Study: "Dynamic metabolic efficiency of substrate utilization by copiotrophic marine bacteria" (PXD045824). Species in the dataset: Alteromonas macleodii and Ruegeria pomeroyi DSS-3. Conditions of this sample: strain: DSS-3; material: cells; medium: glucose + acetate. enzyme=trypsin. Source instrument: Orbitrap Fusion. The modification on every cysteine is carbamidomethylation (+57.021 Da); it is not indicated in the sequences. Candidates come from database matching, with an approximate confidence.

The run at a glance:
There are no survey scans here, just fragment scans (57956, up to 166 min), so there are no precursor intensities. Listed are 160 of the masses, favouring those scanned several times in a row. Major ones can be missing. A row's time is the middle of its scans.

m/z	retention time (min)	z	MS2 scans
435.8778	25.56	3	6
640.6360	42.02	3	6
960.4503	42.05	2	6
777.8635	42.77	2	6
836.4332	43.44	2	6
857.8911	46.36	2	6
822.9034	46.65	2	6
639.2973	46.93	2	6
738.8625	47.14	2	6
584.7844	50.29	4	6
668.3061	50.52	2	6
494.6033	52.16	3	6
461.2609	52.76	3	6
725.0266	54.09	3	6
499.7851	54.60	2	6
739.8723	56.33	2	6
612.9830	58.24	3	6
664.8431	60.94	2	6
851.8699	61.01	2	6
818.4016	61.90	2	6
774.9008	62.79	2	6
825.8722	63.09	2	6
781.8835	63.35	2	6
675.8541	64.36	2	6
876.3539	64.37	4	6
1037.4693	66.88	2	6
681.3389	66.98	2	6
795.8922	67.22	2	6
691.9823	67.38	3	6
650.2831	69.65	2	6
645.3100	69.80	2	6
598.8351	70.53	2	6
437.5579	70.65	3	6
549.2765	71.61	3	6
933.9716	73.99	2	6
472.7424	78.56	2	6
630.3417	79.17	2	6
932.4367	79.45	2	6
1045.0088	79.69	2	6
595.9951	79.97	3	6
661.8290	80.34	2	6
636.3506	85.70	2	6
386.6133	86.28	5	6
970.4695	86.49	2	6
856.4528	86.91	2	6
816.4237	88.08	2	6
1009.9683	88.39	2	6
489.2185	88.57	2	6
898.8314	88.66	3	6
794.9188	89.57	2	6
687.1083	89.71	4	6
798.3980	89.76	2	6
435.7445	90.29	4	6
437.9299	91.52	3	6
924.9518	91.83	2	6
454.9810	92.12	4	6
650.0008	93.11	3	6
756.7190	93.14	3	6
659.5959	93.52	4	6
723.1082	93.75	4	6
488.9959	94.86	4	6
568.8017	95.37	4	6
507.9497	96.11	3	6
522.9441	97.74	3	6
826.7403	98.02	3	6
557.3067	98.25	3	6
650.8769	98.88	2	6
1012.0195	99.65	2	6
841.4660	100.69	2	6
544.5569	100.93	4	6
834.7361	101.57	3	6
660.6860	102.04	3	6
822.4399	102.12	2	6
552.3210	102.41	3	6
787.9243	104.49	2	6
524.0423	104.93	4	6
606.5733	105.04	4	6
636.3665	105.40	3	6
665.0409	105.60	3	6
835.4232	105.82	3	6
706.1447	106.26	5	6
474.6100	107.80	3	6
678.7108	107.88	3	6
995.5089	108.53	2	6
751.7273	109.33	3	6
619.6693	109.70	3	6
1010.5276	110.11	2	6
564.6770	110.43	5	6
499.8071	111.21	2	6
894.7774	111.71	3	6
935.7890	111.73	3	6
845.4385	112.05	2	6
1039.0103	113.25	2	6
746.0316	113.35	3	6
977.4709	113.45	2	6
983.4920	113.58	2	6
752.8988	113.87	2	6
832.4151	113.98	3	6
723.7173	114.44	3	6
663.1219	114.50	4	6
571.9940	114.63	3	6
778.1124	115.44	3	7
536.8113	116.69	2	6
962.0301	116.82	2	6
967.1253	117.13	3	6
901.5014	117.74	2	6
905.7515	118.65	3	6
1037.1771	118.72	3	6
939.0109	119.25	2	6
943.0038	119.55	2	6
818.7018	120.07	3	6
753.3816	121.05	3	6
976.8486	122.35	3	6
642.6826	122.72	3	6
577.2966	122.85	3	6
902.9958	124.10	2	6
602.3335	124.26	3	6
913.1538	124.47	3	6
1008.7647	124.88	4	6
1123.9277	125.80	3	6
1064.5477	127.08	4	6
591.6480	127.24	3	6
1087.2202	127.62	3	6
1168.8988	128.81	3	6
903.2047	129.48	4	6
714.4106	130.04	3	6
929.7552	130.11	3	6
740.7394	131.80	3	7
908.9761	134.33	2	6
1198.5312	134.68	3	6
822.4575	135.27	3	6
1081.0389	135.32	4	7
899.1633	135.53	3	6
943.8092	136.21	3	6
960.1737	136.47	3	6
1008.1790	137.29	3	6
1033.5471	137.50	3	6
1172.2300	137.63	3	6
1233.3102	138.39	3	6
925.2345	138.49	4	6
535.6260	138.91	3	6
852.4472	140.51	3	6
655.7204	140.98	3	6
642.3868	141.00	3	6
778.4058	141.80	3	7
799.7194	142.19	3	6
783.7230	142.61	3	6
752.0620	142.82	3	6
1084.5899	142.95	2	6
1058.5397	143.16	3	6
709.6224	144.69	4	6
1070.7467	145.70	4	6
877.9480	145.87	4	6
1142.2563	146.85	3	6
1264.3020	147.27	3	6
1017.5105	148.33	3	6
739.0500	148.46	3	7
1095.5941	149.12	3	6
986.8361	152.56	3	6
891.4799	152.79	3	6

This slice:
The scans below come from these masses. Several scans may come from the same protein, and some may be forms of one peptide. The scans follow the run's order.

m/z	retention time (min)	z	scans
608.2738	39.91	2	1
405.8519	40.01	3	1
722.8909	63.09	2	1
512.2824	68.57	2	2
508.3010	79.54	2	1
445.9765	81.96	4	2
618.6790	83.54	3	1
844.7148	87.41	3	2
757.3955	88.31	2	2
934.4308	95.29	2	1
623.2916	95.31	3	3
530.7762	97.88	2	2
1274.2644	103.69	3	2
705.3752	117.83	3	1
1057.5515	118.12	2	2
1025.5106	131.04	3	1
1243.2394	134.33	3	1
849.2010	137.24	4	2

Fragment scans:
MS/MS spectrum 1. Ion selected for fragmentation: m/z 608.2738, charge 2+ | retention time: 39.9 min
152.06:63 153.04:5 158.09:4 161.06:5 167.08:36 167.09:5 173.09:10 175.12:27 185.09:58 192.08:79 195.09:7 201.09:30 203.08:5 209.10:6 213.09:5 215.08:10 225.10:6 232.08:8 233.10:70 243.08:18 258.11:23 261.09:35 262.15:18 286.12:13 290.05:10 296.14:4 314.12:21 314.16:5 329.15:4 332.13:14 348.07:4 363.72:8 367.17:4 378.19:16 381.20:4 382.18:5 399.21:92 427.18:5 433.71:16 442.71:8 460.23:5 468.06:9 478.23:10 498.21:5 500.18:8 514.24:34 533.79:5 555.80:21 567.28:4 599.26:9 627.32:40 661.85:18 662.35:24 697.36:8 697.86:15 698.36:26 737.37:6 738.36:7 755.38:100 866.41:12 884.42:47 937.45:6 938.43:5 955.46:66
Peak annotations: 755.38 y7, 399.21 y3, 233.10 a2, 955.46 y9, 884.42 y8, 627.32 y5, 261.09 b2, 514.24 y4, 201.09 internal AE, 175.12 y1, 698.36 y6, 258.11 internal AEG, 314.12 b3-H2O, 262.15 y2, 243.08 b2-H2O, 378.19 y7++, 433.71 y8-H2O++, 332.13 b3, 866.41 y8-H2O, 173.09 internal AE-CO, 478.23 y9++, 599.26 precursor-H2O++, 500.18 b5-H2O, 442.71 y8++, 737.37 y7-H2O, 225.10 internal HS, 937.45 y9-H2O, 938.43 y9-NH3, 203.08 internal MA, 382.18 y3-NH3, 314.16 y5++, 329.15 internal AEGA, 381.20 y3-H2O, 158.09 y1-NH3
Rank 1: EMAEGALDHSR
Certainty: confident

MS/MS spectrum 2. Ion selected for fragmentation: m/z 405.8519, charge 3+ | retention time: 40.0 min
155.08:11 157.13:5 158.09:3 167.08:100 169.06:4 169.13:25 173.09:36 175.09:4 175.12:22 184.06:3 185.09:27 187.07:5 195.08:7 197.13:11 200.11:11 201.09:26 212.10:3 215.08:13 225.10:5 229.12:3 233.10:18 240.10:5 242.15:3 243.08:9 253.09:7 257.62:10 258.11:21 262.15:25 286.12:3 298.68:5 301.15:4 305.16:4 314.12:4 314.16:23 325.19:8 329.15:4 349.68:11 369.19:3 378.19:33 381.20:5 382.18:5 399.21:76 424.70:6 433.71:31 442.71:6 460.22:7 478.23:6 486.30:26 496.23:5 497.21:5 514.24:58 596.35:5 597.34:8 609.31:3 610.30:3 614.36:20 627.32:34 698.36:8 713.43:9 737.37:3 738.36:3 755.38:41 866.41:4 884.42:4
Same neutral mass as scan 1, in a different charge state and at about the same time. Shared peaks include scan 1's y5, y5++, y6, y7, y7++, y8, y8++ and y9++.
Peak annotations: 399.21 y3, 514.24 y4, 755.38 y7, 173.09 internal AE-CO, 627.32 y5, 378.19 y7++, 433.71 y8-H2O++, 201.09 internal AE, 262.15 y2, 314.16 y5++, 175.12 y1, 258.11 internal AEG, 233.10 a2, 349.68 y6++, 200.11 y3++, 257.62 y4++, 243.08 b2-H2O, 698.36 y6, 253.09 internal DH, 442.71 y8++, 478.23 y9++, 187.07 internal EG, 240.10 internal AEG-H2O, 225.10 internal HS, 382.18 y3-NH3, 381.20 y3-H2O, 497.21 y4-NH3, 496.23 y4-H2O, 305.16 y5-H2O++, 884.42 y8, 866.41 y8-H2O, 169.06 internal EG-H2O, 314.12 b3-H2O, 329.15 internal AEGA, 229.12 internal LD, 738.36 y7-NH3, 369.19 y7-H2O++, 609.31 y5-H2O, 158.09 y1-NH3, 242.15 internal GAL, 610.30 y5-NH3, 737.37 y7-H2O
Rank 1: EMAEGALDHSR
Certainty: confident

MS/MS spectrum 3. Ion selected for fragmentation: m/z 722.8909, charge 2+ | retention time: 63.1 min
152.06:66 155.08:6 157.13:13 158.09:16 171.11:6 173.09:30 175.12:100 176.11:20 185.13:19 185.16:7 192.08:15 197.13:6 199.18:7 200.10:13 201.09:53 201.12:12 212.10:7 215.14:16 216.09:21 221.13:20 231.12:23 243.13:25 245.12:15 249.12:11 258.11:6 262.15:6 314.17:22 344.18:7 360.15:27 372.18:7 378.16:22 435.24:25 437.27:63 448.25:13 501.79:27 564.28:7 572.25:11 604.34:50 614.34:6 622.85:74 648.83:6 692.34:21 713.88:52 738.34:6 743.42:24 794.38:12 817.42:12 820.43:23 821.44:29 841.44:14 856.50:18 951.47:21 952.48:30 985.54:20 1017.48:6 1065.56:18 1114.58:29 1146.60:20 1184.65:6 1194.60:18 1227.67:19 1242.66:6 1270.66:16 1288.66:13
Peak annotations: 175.12 y1, 622.85 y11++, 437.27 y8++, 201.09 b2, 713.88 precursor-H2O++, 604.34 y6, 173.09 a2, 1114.58 y10-NH3, 501.79 y9++, 243.13 internal EI, 743.42 y7-NH3, 314.17 b3, 985.54 y9-NH3, 1227.67 y11-NH3, 856.50 y8-NH3, 215.14 internal EI-CO, 1270.66 b12, 158.09 y1-NH3, 245.12 y2-NH3, 841.44 b7, 448.25 y4, 572.25 b5, 372.18 internal EIE, 1242.66 a12, 262.15 y2, 614.34 y11-NH3++
Rank 1: AEIEEIRGVSVSR
Certainty: confident

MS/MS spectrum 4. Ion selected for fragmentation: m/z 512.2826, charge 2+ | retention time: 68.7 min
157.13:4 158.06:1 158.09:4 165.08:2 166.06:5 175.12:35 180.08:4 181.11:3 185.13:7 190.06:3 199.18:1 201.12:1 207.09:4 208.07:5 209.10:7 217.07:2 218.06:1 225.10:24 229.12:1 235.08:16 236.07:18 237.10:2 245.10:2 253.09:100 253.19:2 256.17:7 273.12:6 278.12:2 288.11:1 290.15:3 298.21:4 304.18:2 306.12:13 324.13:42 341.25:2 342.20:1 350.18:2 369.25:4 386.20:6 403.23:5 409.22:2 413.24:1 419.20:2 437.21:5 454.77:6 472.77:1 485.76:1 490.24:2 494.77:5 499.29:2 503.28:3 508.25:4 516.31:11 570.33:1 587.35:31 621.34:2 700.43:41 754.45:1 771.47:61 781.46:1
Peak annotations: 253.09 b2, 771.47 y7, 324.13 b3, 700.43 y6, 175.12 y1, 587.35 y5, 225.10 a2, 235.08 b2-H2O, 306.12 b3-H2O, 516.31 y4, 185.13 internal AL, 256.17 internal ALA, 209.10 internal HA, 273.12 y2-NH3, 386.20 y3-NH3, 454.77 y8++, 437.21 b4, 403.23 y3, 298.21 internal LAL, 508.25 b5, 158.09 y1-NH3, 369.25 internal ALAL, 157.13 internal AL-CO, 290.15 y2, 181.11 internal HA-CO, 503.28 precursor-H2O++, 621.34 b6, 499.29 y4-NH3, 409.22 a4, 419.20 b4-H2O, 490.24 b5-H2O, 229.12 internal LD, 754.45 y7-NH3, 342.20 internal LLD, 570.33 y5-NH3, 201.12 internal LD-CO
Rank 1: DHALALLDR
Certainty: confident

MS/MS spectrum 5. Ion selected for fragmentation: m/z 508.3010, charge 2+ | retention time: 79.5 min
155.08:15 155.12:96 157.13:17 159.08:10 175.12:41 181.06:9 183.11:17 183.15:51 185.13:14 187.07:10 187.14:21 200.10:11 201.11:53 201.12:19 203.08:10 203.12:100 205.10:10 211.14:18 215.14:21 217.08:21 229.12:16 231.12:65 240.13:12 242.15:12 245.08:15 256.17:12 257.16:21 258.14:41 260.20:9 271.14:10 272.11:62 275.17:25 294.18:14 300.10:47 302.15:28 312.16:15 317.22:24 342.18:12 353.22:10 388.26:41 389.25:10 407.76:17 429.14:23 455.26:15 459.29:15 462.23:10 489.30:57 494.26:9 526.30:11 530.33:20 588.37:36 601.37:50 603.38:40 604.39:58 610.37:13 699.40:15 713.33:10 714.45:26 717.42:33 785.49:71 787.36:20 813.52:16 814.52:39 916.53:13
Peak annotations: 203.12 a2, 785.49 y9, 231.12 b2, 601.37 y7, 388.26 y4, 302.15 b3, 714.45 y8, 317.22 y3, 530.33 y6, 459.29 y5, 916.53 y10, 242.15 internal AGI, 256.17 internal ALA, 271.14 internal AAAG, 260.20 y2
Rank 1: VMALAAAAGIK
Certainty: confident
Likely also present: GAAPITLTLR (2+, m/z 506.81): 175.12 y1, 200.10 b3, 389.25 y3, 603.38 y5, 813.52 y7

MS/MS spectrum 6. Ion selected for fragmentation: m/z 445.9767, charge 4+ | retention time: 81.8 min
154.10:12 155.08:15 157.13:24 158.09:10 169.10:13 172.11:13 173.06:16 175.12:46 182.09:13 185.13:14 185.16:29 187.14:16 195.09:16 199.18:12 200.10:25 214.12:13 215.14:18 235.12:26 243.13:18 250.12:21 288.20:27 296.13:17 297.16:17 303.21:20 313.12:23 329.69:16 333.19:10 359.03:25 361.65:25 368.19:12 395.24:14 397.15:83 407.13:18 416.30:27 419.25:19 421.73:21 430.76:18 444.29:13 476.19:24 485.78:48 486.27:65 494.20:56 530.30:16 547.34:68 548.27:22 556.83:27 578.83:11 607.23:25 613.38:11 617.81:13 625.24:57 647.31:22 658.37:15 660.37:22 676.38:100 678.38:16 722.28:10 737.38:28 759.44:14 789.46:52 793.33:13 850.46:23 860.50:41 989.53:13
Peak annotations: 676.38 y5, 397.15 internal HGSD, 547.34 y4, 486.27 y8-NH3++, 625.24 b6, 494.20 internal PHGSD, 789.46 y6, 485.78 y8-H2O++, 860.50 y7, 416.30 y3, 235.12 internal PH, 361.65 b7++, 200.10 internal AQ, 607.23 b6-H2O, 157.13 internal AL-CO, 313.12 b6++, 303.21 y2, 215.14 internal LE-CO, 243.13 internal LE, 430.76 y7++, 297.16 internal PAQ, 530.30 y9++, 195.09 internal HG, 329.69 y5-H2O++, 658.37 y5-H2O, 185.13 internal AL, 395.24 y6++, 172.11 internal AQ-CO, 793.33 b8, 169.10 internal PA, 368.19 internal PAQA, 578.83 y10++
Rank 1: MPHGSDPAQALEMLRK
Certainty: confident

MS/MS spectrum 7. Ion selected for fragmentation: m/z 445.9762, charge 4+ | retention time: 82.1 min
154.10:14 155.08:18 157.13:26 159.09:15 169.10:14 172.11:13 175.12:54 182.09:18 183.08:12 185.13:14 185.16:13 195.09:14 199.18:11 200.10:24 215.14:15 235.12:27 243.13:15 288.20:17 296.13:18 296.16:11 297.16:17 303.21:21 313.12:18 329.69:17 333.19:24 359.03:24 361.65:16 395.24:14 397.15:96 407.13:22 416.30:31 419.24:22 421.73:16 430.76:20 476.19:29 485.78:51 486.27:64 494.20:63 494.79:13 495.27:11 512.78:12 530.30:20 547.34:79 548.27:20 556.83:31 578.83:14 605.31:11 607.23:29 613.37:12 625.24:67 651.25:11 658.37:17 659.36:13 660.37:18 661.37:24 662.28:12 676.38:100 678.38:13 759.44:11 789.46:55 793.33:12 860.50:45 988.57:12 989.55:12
The same precursor as scan 6 and at about the same time. Shared peaks include that scan's y4, y5, y6, y6++, y7, y7++, y9++ and y10++.
Peak annotations: 676.38 y5, 397.15 internal HGSD, 547.34 y4, 625.24 b6, 486.27 y8-NH3++, 494.20 internal PHGSD, 789.46 y6, 485.78 y8-H2O++, 860.50 y7, 416.30 y3, 607.23 b6-H2O, 235.12 internal PH, 157.13 internal AL-CO, 200.10 internal AQ, 303.21 y2, 430.76 y7++, 530.30 y9++, 313.12 b6++, 329.69 y5-H2O++, 658.37 y5-H2O, 297.16 internal PAQ, 361.65 b7++, 243.13 internal LE, 215.14 internal LE-CO, 185.13 internal AL, 169.10 internal PA, 395.24 y6++, 578.83 y10++, 195.09 internal HG, 494.79 y8++, 172.11 internal AQ-CO, 793.33 b8, 988.57 y8
Rank 1: MPHGSDPAQALEMLRK
Certainty: confident

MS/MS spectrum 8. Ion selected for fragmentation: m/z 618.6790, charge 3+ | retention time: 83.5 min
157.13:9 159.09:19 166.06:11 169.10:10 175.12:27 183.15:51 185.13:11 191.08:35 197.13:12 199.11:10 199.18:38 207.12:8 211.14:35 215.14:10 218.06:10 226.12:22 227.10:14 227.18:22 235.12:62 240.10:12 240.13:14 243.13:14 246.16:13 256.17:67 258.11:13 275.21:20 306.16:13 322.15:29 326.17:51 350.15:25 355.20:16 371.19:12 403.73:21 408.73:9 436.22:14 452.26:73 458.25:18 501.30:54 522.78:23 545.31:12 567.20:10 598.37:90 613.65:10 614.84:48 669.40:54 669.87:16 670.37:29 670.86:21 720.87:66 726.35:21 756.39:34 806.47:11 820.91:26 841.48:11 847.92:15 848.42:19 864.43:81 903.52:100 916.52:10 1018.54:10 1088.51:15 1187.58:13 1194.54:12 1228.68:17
Peak annotations: 903.52 y9, 598.37 y6, 452.26 y9++, 256.17 b3, 669.40 y7, 326.17 internal PLD, 614.84 y12++, 175.12 y1, 403.73 y8++, 1228.68 y12, 669.87 y13-H2O++, 240.13 internal APA, 306.16 internal PHA, 246.16 y2, 371.19 internal LEQ, 806.47 y8, 1018.54 y10
Rank 1: AALLEQPLDPHAPAAIAR
Certainty: confident

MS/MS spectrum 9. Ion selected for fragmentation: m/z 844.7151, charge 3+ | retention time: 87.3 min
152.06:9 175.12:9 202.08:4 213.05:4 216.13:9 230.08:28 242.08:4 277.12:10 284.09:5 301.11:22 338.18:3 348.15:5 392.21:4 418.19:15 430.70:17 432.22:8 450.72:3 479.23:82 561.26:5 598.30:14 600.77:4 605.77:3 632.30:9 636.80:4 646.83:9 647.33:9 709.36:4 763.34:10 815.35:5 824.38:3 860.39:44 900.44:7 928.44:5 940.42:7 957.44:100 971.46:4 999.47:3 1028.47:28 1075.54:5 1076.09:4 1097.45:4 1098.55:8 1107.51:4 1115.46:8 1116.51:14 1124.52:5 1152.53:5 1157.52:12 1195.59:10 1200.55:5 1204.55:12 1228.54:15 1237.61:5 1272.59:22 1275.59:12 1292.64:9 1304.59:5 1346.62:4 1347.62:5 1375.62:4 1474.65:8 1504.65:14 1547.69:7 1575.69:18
Peak annotations: 957.44 y8, 479.23 y8++, 860.39 y7, 1028.47 y9, 230.08 b2, 301.11 b3, 1575.69 b14, 430.70 y7++, 1228.54 b11, 1116.51 y19++, 1504.65 b13, 1157.52 y10, 277.12 internal FE, 763.34 y6, 632.30 y5, 175.12 y1, 432.22 y3, 1115.46 b10, 940.42 y8-NH3, 1547.69 a14, 284.09 b3-NH3, 1200.55 y21-H2O++, 1304.59 y11, 1347.62 a12, 348.15 internal FEA, 561.26 y4, 1375.62 b12, 202.08 a2, 1107.51 y19-H2O++, 213.05 b2-NH3, 1097.45 b10-H2O, 605.77 b11-H2O++
Rank 1: NDAPEDRTESLFEAPPMAEQER
Certainty: confident

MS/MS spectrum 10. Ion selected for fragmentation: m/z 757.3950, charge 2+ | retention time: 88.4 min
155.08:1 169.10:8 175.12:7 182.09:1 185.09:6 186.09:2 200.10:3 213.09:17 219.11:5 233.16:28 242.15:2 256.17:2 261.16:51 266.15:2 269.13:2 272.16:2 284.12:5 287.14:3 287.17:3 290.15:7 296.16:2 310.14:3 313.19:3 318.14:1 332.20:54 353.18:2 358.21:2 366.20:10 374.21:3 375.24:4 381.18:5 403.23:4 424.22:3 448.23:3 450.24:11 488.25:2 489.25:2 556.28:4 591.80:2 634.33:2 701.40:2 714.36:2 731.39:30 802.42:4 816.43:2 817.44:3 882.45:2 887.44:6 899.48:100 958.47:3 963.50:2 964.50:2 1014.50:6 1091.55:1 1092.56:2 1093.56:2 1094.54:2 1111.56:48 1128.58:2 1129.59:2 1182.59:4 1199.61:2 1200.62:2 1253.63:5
Peak annotations: 899.48 y9, 332.20 b3, 261.16 b2, 1111.56 y11, 731.39 y7, 233.16 a2, 213.09 internal PD, 450.24 y9++, 366.20 y7++, 169.10 internal AP, 290.15 internal FAA, 175.12 y1, 1014.50 y10, 185.09 internal PS, 381.18 internal APDP, 1253.63 y13, 219.11 internal FA, 284.12 internal APD, 403.23 b4, 802.42 y8, 556.28 y11++, 1182.59 y12, 375.24 a4, 448.23 y4, 310.14 internal PDP, 591.80 y12++, 634.33 y6, 882.45 y9-NH3, 353.18 internal PAPS, 714.36 y7-NH3, 242.15 internal VAA, 266.15 internal PAP
Rank 1: LFAAPDPAPSVAAMR
Certainty: confident

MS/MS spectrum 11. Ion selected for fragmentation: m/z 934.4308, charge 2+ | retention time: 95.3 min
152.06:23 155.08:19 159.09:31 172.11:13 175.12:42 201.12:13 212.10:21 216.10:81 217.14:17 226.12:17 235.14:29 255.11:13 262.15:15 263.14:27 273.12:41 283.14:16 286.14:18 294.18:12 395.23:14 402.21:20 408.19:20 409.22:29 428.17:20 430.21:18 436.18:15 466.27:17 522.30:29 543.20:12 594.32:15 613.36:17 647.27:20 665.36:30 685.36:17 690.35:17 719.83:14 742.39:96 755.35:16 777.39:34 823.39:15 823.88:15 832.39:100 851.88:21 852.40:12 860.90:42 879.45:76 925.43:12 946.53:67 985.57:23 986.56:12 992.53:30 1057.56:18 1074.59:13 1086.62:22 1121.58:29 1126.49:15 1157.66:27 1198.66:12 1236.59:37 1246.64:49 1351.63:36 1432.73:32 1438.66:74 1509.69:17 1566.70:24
Peak annotations: 832.39 y15++, 742.39 y6, 879.45 y7, 1438.66 y12, 860.90 y16++, 175.12 y1, 1236.59 y10, 1351.63 y11, 992.53 y8, 409.22 y3, 1121.58 y9, 522.30 y4, 1566.70 y14, 212.10 internal GPG, 851.88 y16-H2O++, 402.21 a5, 428.17 internal PGASD, 155.08 internal GP, 430.21 b5, 1509.69 y13, 685.36 y5, 226.12 internal PGA, 755.35 y13++, 283.14 internal GPGA, 262.15 y2, 1126.49 b11, 823.39 y15-H2O++, 823.88 y15-NH3++, 719.83 y12++, 852.40 y16-NH3++, 925.43 precursor-H2O++, 543.20 internal PGASDD
Rank 1: FGPGASDDELHGYLFSR
Certainty: confident
Likely also present: NTGYWGDQPALAQATFK (2+, m/z 934.45): 216.10 b2, 273.12 b3, 294.18 y2, 395.23 y3, 436.18 b4, 466.27 y4, 594.32 y5, 665.36 y6, 946.53 y9, 1074.59 y10, 1246.64 y12, 1432.73 y13

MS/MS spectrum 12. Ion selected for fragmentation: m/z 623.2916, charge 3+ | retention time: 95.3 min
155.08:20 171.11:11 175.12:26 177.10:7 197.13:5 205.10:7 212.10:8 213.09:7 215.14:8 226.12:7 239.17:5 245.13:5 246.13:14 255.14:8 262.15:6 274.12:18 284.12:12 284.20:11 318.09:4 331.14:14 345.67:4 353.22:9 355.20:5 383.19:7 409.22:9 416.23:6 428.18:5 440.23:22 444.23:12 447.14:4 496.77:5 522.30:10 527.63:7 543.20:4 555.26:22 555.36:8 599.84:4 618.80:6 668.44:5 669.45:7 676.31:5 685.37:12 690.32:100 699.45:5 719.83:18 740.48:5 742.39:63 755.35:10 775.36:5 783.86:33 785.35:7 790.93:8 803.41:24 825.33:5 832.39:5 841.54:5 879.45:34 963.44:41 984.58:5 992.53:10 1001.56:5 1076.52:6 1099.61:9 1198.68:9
Same neutral mass as scan 11, at another charge and at about the same time. The peaks in common include that scan's y4, y5, y6, y7, y8, y12++, y13++ and y15++.
Peak annotations: 742.39 y6, 879.45 y7, 783.86 y14++, 175.12 y1, 555.26 y15+++, 440.23 y7++, 719.83 y12++, 685.37 y5, 522.30 y4, 755.35 y13++, 992.53 y8, 409.22 y3, 212.10 internal GPG, 226.12 internal PGA, 177.10 a2, 205.10 b2, 262.15 y2, 618.80 y10++, 832.39 y15++, 676.31 y11++, 775.36 y14-NH3++, 496.77 y8++, 245.13 y2-NH3, 447.14 internal SDDE, 543.20 internal PGASDD, 318.09 internal SDD
Rank 1: FGPGASDDELHGYLFSR
Certainty: confident

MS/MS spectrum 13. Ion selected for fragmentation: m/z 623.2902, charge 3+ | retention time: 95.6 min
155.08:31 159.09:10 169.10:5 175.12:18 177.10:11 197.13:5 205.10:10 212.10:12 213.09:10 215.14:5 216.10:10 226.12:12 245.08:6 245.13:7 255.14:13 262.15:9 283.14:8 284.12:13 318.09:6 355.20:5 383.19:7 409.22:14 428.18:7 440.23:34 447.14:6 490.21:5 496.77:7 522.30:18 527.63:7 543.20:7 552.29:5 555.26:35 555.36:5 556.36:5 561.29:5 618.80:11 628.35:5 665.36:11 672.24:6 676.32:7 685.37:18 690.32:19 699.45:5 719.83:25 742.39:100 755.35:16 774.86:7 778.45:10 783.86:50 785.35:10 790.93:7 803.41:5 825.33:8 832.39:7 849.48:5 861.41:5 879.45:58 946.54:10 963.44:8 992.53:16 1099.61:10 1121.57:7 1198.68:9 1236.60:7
Same neutral mass as scan 11, in a different charge state and at about the same time. The peaks in common include scan 11's y6, y7, y8, y9, y10, y12++, y13++ and y15++.
Peak annotations: 742.39 y6, 879.45 y7, 783.86 y14++, 555.26 y15+++, 440.23 y7++, 155.08 internal GP, 719.83 y12++, 685.37 y5, 175.12 y1, 522.30 y4, 992.53 y8, 755.35 y13++, 409.22 y3, 212.10 internal GPG, 226.12 internal PGA, 177.10 a2, 618.80 y10++, 205.10 b2, 262.15 y2, 283.14 internal GPGA, 496.77 y8++, 832.39 y15++, 676.32 y11++, 1236.60 y10, 1121.57 y9, 543.20 internal PGASDD, 245.13 y2-NH3, 774.86 y14-H2O++, 318.09 internal SDD, 245.08 internal DE, 447.14 internal SDDE, 552.29 y9-H2O++, 561.29 y9++
Rank 1: FGPGASDDELHGYLFSR
Certainty: confident
Likely also present: NTGYWGDQPALAQATFK (3+, m/z 623.30): 216.10 b2, 665.36 y6, 778.45 y7, 849.48 y8, 946.54 y9

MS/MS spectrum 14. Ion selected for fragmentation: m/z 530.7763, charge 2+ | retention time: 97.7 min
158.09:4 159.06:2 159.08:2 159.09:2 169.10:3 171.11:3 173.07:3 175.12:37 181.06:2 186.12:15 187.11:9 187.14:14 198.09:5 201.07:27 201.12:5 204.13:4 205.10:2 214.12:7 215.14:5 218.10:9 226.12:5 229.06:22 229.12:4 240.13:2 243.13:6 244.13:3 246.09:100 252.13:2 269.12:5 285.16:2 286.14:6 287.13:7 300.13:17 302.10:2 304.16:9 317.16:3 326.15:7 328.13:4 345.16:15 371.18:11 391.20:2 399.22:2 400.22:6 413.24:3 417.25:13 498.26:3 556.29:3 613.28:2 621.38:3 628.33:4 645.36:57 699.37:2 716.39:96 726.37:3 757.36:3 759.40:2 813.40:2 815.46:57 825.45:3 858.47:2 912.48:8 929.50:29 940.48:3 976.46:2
Peak annotations: 246.09 b2, 716.39 y6, 645.36 y5, 815.46 y7, 175.12 y1, 929.50 y8, 229.06 b2-NH3, 186.12 internal NV-CO, 345.16 b3, 417.25 y3, 218.10 a2, 304.16 y2, 912.48 y8-NH3, 214.12 internal NV, 287.13 y2-NH3, 243.13 internal LE, 400.22 y3-NH3, 286.14 internal VAD, 215.14 internal LE-CO, 328.13 b3-NH3, 158.09 y1-NH3, 628.33 y5-NH3, 171.11 internal VA, 413.24 internal ADLL, 317.16 a3, 285.16 internal NVA, 399.22 internal VADL, 699.37 y6-NH3
Rank 1: MNVADLLER
Certainty: confident

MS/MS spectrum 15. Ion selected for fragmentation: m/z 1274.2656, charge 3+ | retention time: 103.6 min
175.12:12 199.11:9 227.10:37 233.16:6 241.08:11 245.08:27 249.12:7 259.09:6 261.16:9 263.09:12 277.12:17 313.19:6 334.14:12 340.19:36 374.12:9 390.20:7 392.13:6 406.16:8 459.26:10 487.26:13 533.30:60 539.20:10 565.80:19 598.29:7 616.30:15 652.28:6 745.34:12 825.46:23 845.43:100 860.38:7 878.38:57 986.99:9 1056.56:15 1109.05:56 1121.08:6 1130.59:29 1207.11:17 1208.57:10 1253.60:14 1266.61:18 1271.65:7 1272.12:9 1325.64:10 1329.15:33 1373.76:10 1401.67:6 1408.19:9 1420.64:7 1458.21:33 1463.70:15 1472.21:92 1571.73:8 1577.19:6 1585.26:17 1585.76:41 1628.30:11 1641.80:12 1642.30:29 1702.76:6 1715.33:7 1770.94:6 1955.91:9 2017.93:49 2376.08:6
Peak annotations: 1472.21 b29++, 878.38 y7, 1585.76 b31++ isotope, 340.19 internal PEL, 1329.15 b26++, 1642.30 b32++ isotope, 245.08 y2-H2O, 825.46 b8, 1207.11 b24++, 1585.26 b31++, 1056.56 b21++, 1463.70 b29-NH3++, 616.30 internal PELFE, 487.26 internal PELF, 263.09 y2, 745.34 internal PELFEE, 1641.80 b32++, 1373.76 b14, 539.20 y4, 1408.19 b28++, 374.12 y3-H2O, 406.16 internal FEE, 1715.33 b33++, 860.38 y7-H2O, 1271.65 b25++, 390.20 internal ELF, 1121.08 b22++, 392.13 y3, 652.28 y5, 313.19 b4
Rank 1: AAGLLENRPPPGSLPIGEARDEGDEDTGQPELFEED
Certainty: fairly confident

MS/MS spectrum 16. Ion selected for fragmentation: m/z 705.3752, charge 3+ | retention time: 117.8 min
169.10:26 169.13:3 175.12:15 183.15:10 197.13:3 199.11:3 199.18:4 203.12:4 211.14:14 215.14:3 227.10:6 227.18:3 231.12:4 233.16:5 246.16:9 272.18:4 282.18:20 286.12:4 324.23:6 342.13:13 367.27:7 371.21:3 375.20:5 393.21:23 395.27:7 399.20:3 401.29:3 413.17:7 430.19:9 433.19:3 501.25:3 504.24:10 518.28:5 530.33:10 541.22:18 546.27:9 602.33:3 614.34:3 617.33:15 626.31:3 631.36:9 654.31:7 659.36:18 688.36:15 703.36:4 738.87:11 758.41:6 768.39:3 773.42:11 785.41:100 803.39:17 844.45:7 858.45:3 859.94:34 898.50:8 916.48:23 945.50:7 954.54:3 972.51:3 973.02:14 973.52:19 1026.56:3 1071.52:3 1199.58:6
Peak annotations: 175.12 y1, 246.16 y2, 758.41 y8, 231.12 b2, 203.12 a2, 954.54 y10, 602.33 y6
Rank 1: MVEAVLFASPDPVGVGDLAAR
Certainty: fairly confident

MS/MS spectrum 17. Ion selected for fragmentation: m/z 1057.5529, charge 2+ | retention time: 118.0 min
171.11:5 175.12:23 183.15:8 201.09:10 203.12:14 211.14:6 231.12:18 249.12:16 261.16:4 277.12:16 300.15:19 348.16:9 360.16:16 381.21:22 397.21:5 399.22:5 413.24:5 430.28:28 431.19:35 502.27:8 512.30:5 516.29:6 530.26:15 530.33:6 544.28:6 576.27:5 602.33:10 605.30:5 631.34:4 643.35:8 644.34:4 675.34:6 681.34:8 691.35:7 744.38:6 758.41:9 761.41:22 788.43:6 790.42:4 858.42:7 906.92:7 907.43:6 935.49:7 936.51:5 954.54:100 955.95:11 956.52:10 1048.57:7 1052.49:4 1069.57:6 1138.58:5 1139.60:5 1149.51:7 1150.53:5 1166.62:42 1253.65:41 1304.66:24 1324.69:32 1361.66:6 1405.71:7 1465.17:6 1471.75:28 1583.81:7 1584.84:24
Same neutral mass as scan 16, at another charge and at about the same time. Shared peaks include that scan's b2, y1, y6, y8 and y10.
Peak annotations: 954.54 y10, 1166.62 y12, 1253.65 y13, 431.19 b4, 1324.69 y14, 1471.75 y15, 430.28 y4, 1584.84 y16, 175.12 y1, 300.15 internal VEA, 231.12 b2, 360.16 b3, 530.26 b5, 203.12 a2, 201.09 internal EA, 602.33 y6, 758.41 y8, 643.35 b6, 502.27 a5, 1069.57 y11, 171.11 internal AV, 399.22 internal VEAV, 413.24 internal EAVL, 790.42 b7, 261.16 internal LF
Rank 1: MVEAVLFASPDPVGVGDLAAR
Certainty: confident

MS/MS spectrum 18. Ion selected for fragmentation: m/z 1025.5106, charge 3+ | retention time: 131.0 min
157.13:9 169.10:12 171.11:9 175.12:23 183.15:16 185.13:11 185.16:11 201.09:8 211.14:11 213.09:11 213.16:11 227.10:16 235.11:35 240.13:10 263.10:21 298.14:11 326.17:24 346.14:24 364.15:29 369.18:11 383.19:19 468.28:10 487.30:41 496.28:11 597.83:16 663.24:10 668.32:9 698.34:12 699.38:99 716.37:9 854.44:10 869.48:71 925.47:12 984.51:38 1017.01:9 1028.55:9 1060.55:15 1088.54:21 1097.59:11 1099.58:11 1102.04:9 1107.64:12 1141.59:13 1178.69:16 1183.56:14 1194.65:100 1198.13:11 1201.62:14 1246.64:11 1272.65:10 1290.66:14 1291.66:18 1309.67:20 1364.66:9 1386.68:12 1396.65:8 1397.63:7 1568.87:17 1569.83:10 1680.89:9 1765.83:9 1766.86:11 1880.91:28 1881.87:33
Peak annotations: 1194.65 y11, 699.38 y6, 869.48 y8, 487.30 y4, 984.51 y9, 235.11 a2, 364.15 b3, 326.17 internal LDP, 346.14 b3-H2O, 175.12 y1, 263.10 b2, 1309.67 y12, 383.19 internal PLDG, 1291.66 y12-H2O, 597.83 y11++, 183.15 internal PL-CO, 1290.66 y24++, 1183.56 b10, 1141.59 y21++, 211.14 internal PL, 1198.13 y22++, 185.13 internal AL, 213.16 internal VL, 213.09 internal PD, 496.28 internal PLDGL, 185.16 internal VL-CO, 1097.59 y10, 663.24 b6-NH3, 157.13 internal AL-CO, 171.11 internal GL
Rank 1: DFTMNALYARPDGTVLDPLDGLPDLQAR
Certainty: confident

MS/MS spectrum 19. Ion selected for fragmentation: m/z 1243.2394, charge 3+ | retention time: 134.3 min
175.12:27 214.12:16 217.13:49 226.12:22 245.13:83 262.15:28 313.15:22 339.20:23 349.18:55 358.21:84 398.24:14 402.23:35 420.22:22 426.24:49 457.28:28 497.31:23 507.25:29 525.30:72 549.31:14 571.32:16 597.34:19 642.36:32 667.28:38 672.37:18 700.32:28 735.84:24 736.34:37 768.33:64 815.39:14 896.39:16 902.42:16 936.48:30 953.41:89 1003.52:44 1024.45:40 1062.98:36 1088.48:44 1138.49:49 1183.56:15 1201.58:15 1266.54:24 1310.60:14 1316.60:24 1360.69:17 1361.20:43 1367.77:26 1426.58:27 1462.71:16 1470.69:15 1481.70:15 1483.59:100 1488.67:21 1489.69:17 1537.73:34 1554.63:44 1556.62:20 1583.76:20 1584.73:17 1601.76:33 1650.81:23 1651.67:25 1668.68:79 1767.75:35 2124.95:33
Peak annotations: no assignments
Rank 1: unidentified
Part of the spectrum fits: SPQLVFDDADLDTALPFLVNAGCQNAGQTCSASSR (3+, m/z 1242.58): 175.12 y1, 262.15 y2, 313.15 b3, 349.18 y3, 420.22 y4, 426.24 b4, 525.30 b5, 667.28 y6, 672.37 b6, 768.33 y7, 896.39 y8, 902.42 b8, 953.41 y9, 1024.45 y10, 1088.48 b10, 1138.49 y11, 1201.58 b11, 1266.54 y12, 1316.60 b12, 1426.58 y13, 1483.59 y14, 1554.63 y15, 1601.76 b15, 1668.68 y16, 1767.75 y17, 2124.95 y20

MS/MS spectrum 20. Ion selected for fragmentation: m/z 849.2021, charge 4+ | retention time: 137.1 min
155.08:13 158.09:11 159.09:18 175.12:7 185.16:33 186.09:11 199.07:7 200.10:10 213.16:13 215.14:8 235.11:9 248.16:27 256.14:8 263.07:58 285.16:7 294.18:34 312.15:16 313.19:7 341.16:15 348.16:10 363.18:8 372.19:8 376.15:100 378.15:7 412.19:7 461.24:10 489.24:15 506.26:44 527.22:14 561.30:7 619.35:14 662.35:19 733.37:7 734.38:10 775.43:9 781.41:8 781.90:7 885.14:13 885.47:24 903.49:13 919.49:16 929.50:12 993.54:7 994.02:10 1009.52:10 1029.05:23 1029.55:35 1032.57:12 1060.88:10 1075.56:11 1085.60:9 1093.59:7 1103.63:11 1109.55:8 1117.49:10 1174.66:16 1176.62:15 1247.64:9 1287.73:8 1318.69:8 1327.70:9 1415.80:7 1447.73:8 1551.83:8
Peak annotations: no assignments
Rank 1: unassigned

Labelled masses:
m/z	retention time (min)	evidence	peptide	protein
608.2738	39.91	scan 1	EMAEGALDHSR	Competence/damage-inducible protein CinA domain protein (Q5LRN3)
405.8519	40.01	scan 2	EMAEGALDHSR	Competence/damage-inducible protein CinA domain protein (Q5LRN3)
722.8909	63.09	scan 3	AEIEEIRGVSVSR	scpB
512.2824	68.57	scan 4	DHALALLDR	Competence/damage-inducible protein CinA domain protein (Q5LRN3)
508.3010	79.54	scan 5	VMALAAAAGIK	PolyA polymerase family protein (Q5LWH5)
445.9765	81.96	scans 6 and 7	MPHGSDPAQALEMLRK	scpB
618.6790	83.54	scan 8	AALLEQPLDPHAPAAIAR	PolyA polymerase family protein (Q5LWH5)
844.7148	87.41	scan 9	NDAPEDRTESLFEAPPMAEQER	scpB
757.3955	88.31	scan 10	LFAAPDPAPSVAAMR	PolyA polymerase family protein (Q5LWH5)
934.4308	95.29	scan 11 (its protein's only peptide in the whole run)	FGPGASDDELHGYLFSR	Sarcosine oxidase, delta subunit family (Q5LQY6) (rests on one peptide)
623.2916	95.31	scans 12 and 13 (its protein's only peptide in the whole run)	FGPGASDDELHGYLFSR	Sarcosine oxidase, delta subunit family (Q5LQY6) (rests on one peptide)
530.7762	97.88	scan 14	MNVADLLER	Competence/damage-inducible protein CinA domain protein (Q5LRN3)
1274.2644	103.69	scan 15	AAGLLENRPPPGSLPIGEARDEGDEDTGQPELFEED	scpB
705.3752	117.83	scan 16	MVEAVLFASPDPVGVGDLAAR	scpB
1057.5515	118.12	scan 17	MVEAVLFASPDPVGVGDLAAR	scpB
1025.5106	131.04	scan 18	DFTMNALYARPDGTVLDPLDGLPDLQAR	PolyA polymerase family protein (Q5LWH5)
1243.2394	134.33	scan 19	unassigned	-
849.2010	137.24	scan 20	unassigned	-

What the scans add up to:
- Scans 1, 2, 4 and 14: 3 peptides of Competence/damage-inducible protein CinA domain protein (SPO2092, Q5LRN3). These scans cover residues 1-9, 78-88 and 144-152 of its 159 residues.
- Scans 3, 6, 7, 9, 15, 16 and 17: 5 peptides of Segregation and condensation protein B (scpB, Q5LQJ0). These scans cover residues 2-60, 118-130 and 183-218 of its 218 residues.
- Scans 5, 8, 10 and 18: 4 peptides of PolyA polymerase family protein (SPO0026, Q5LWH5). These scans cover residues 58-68, 120-147, 213-227 and 317-334 of its 384 residues.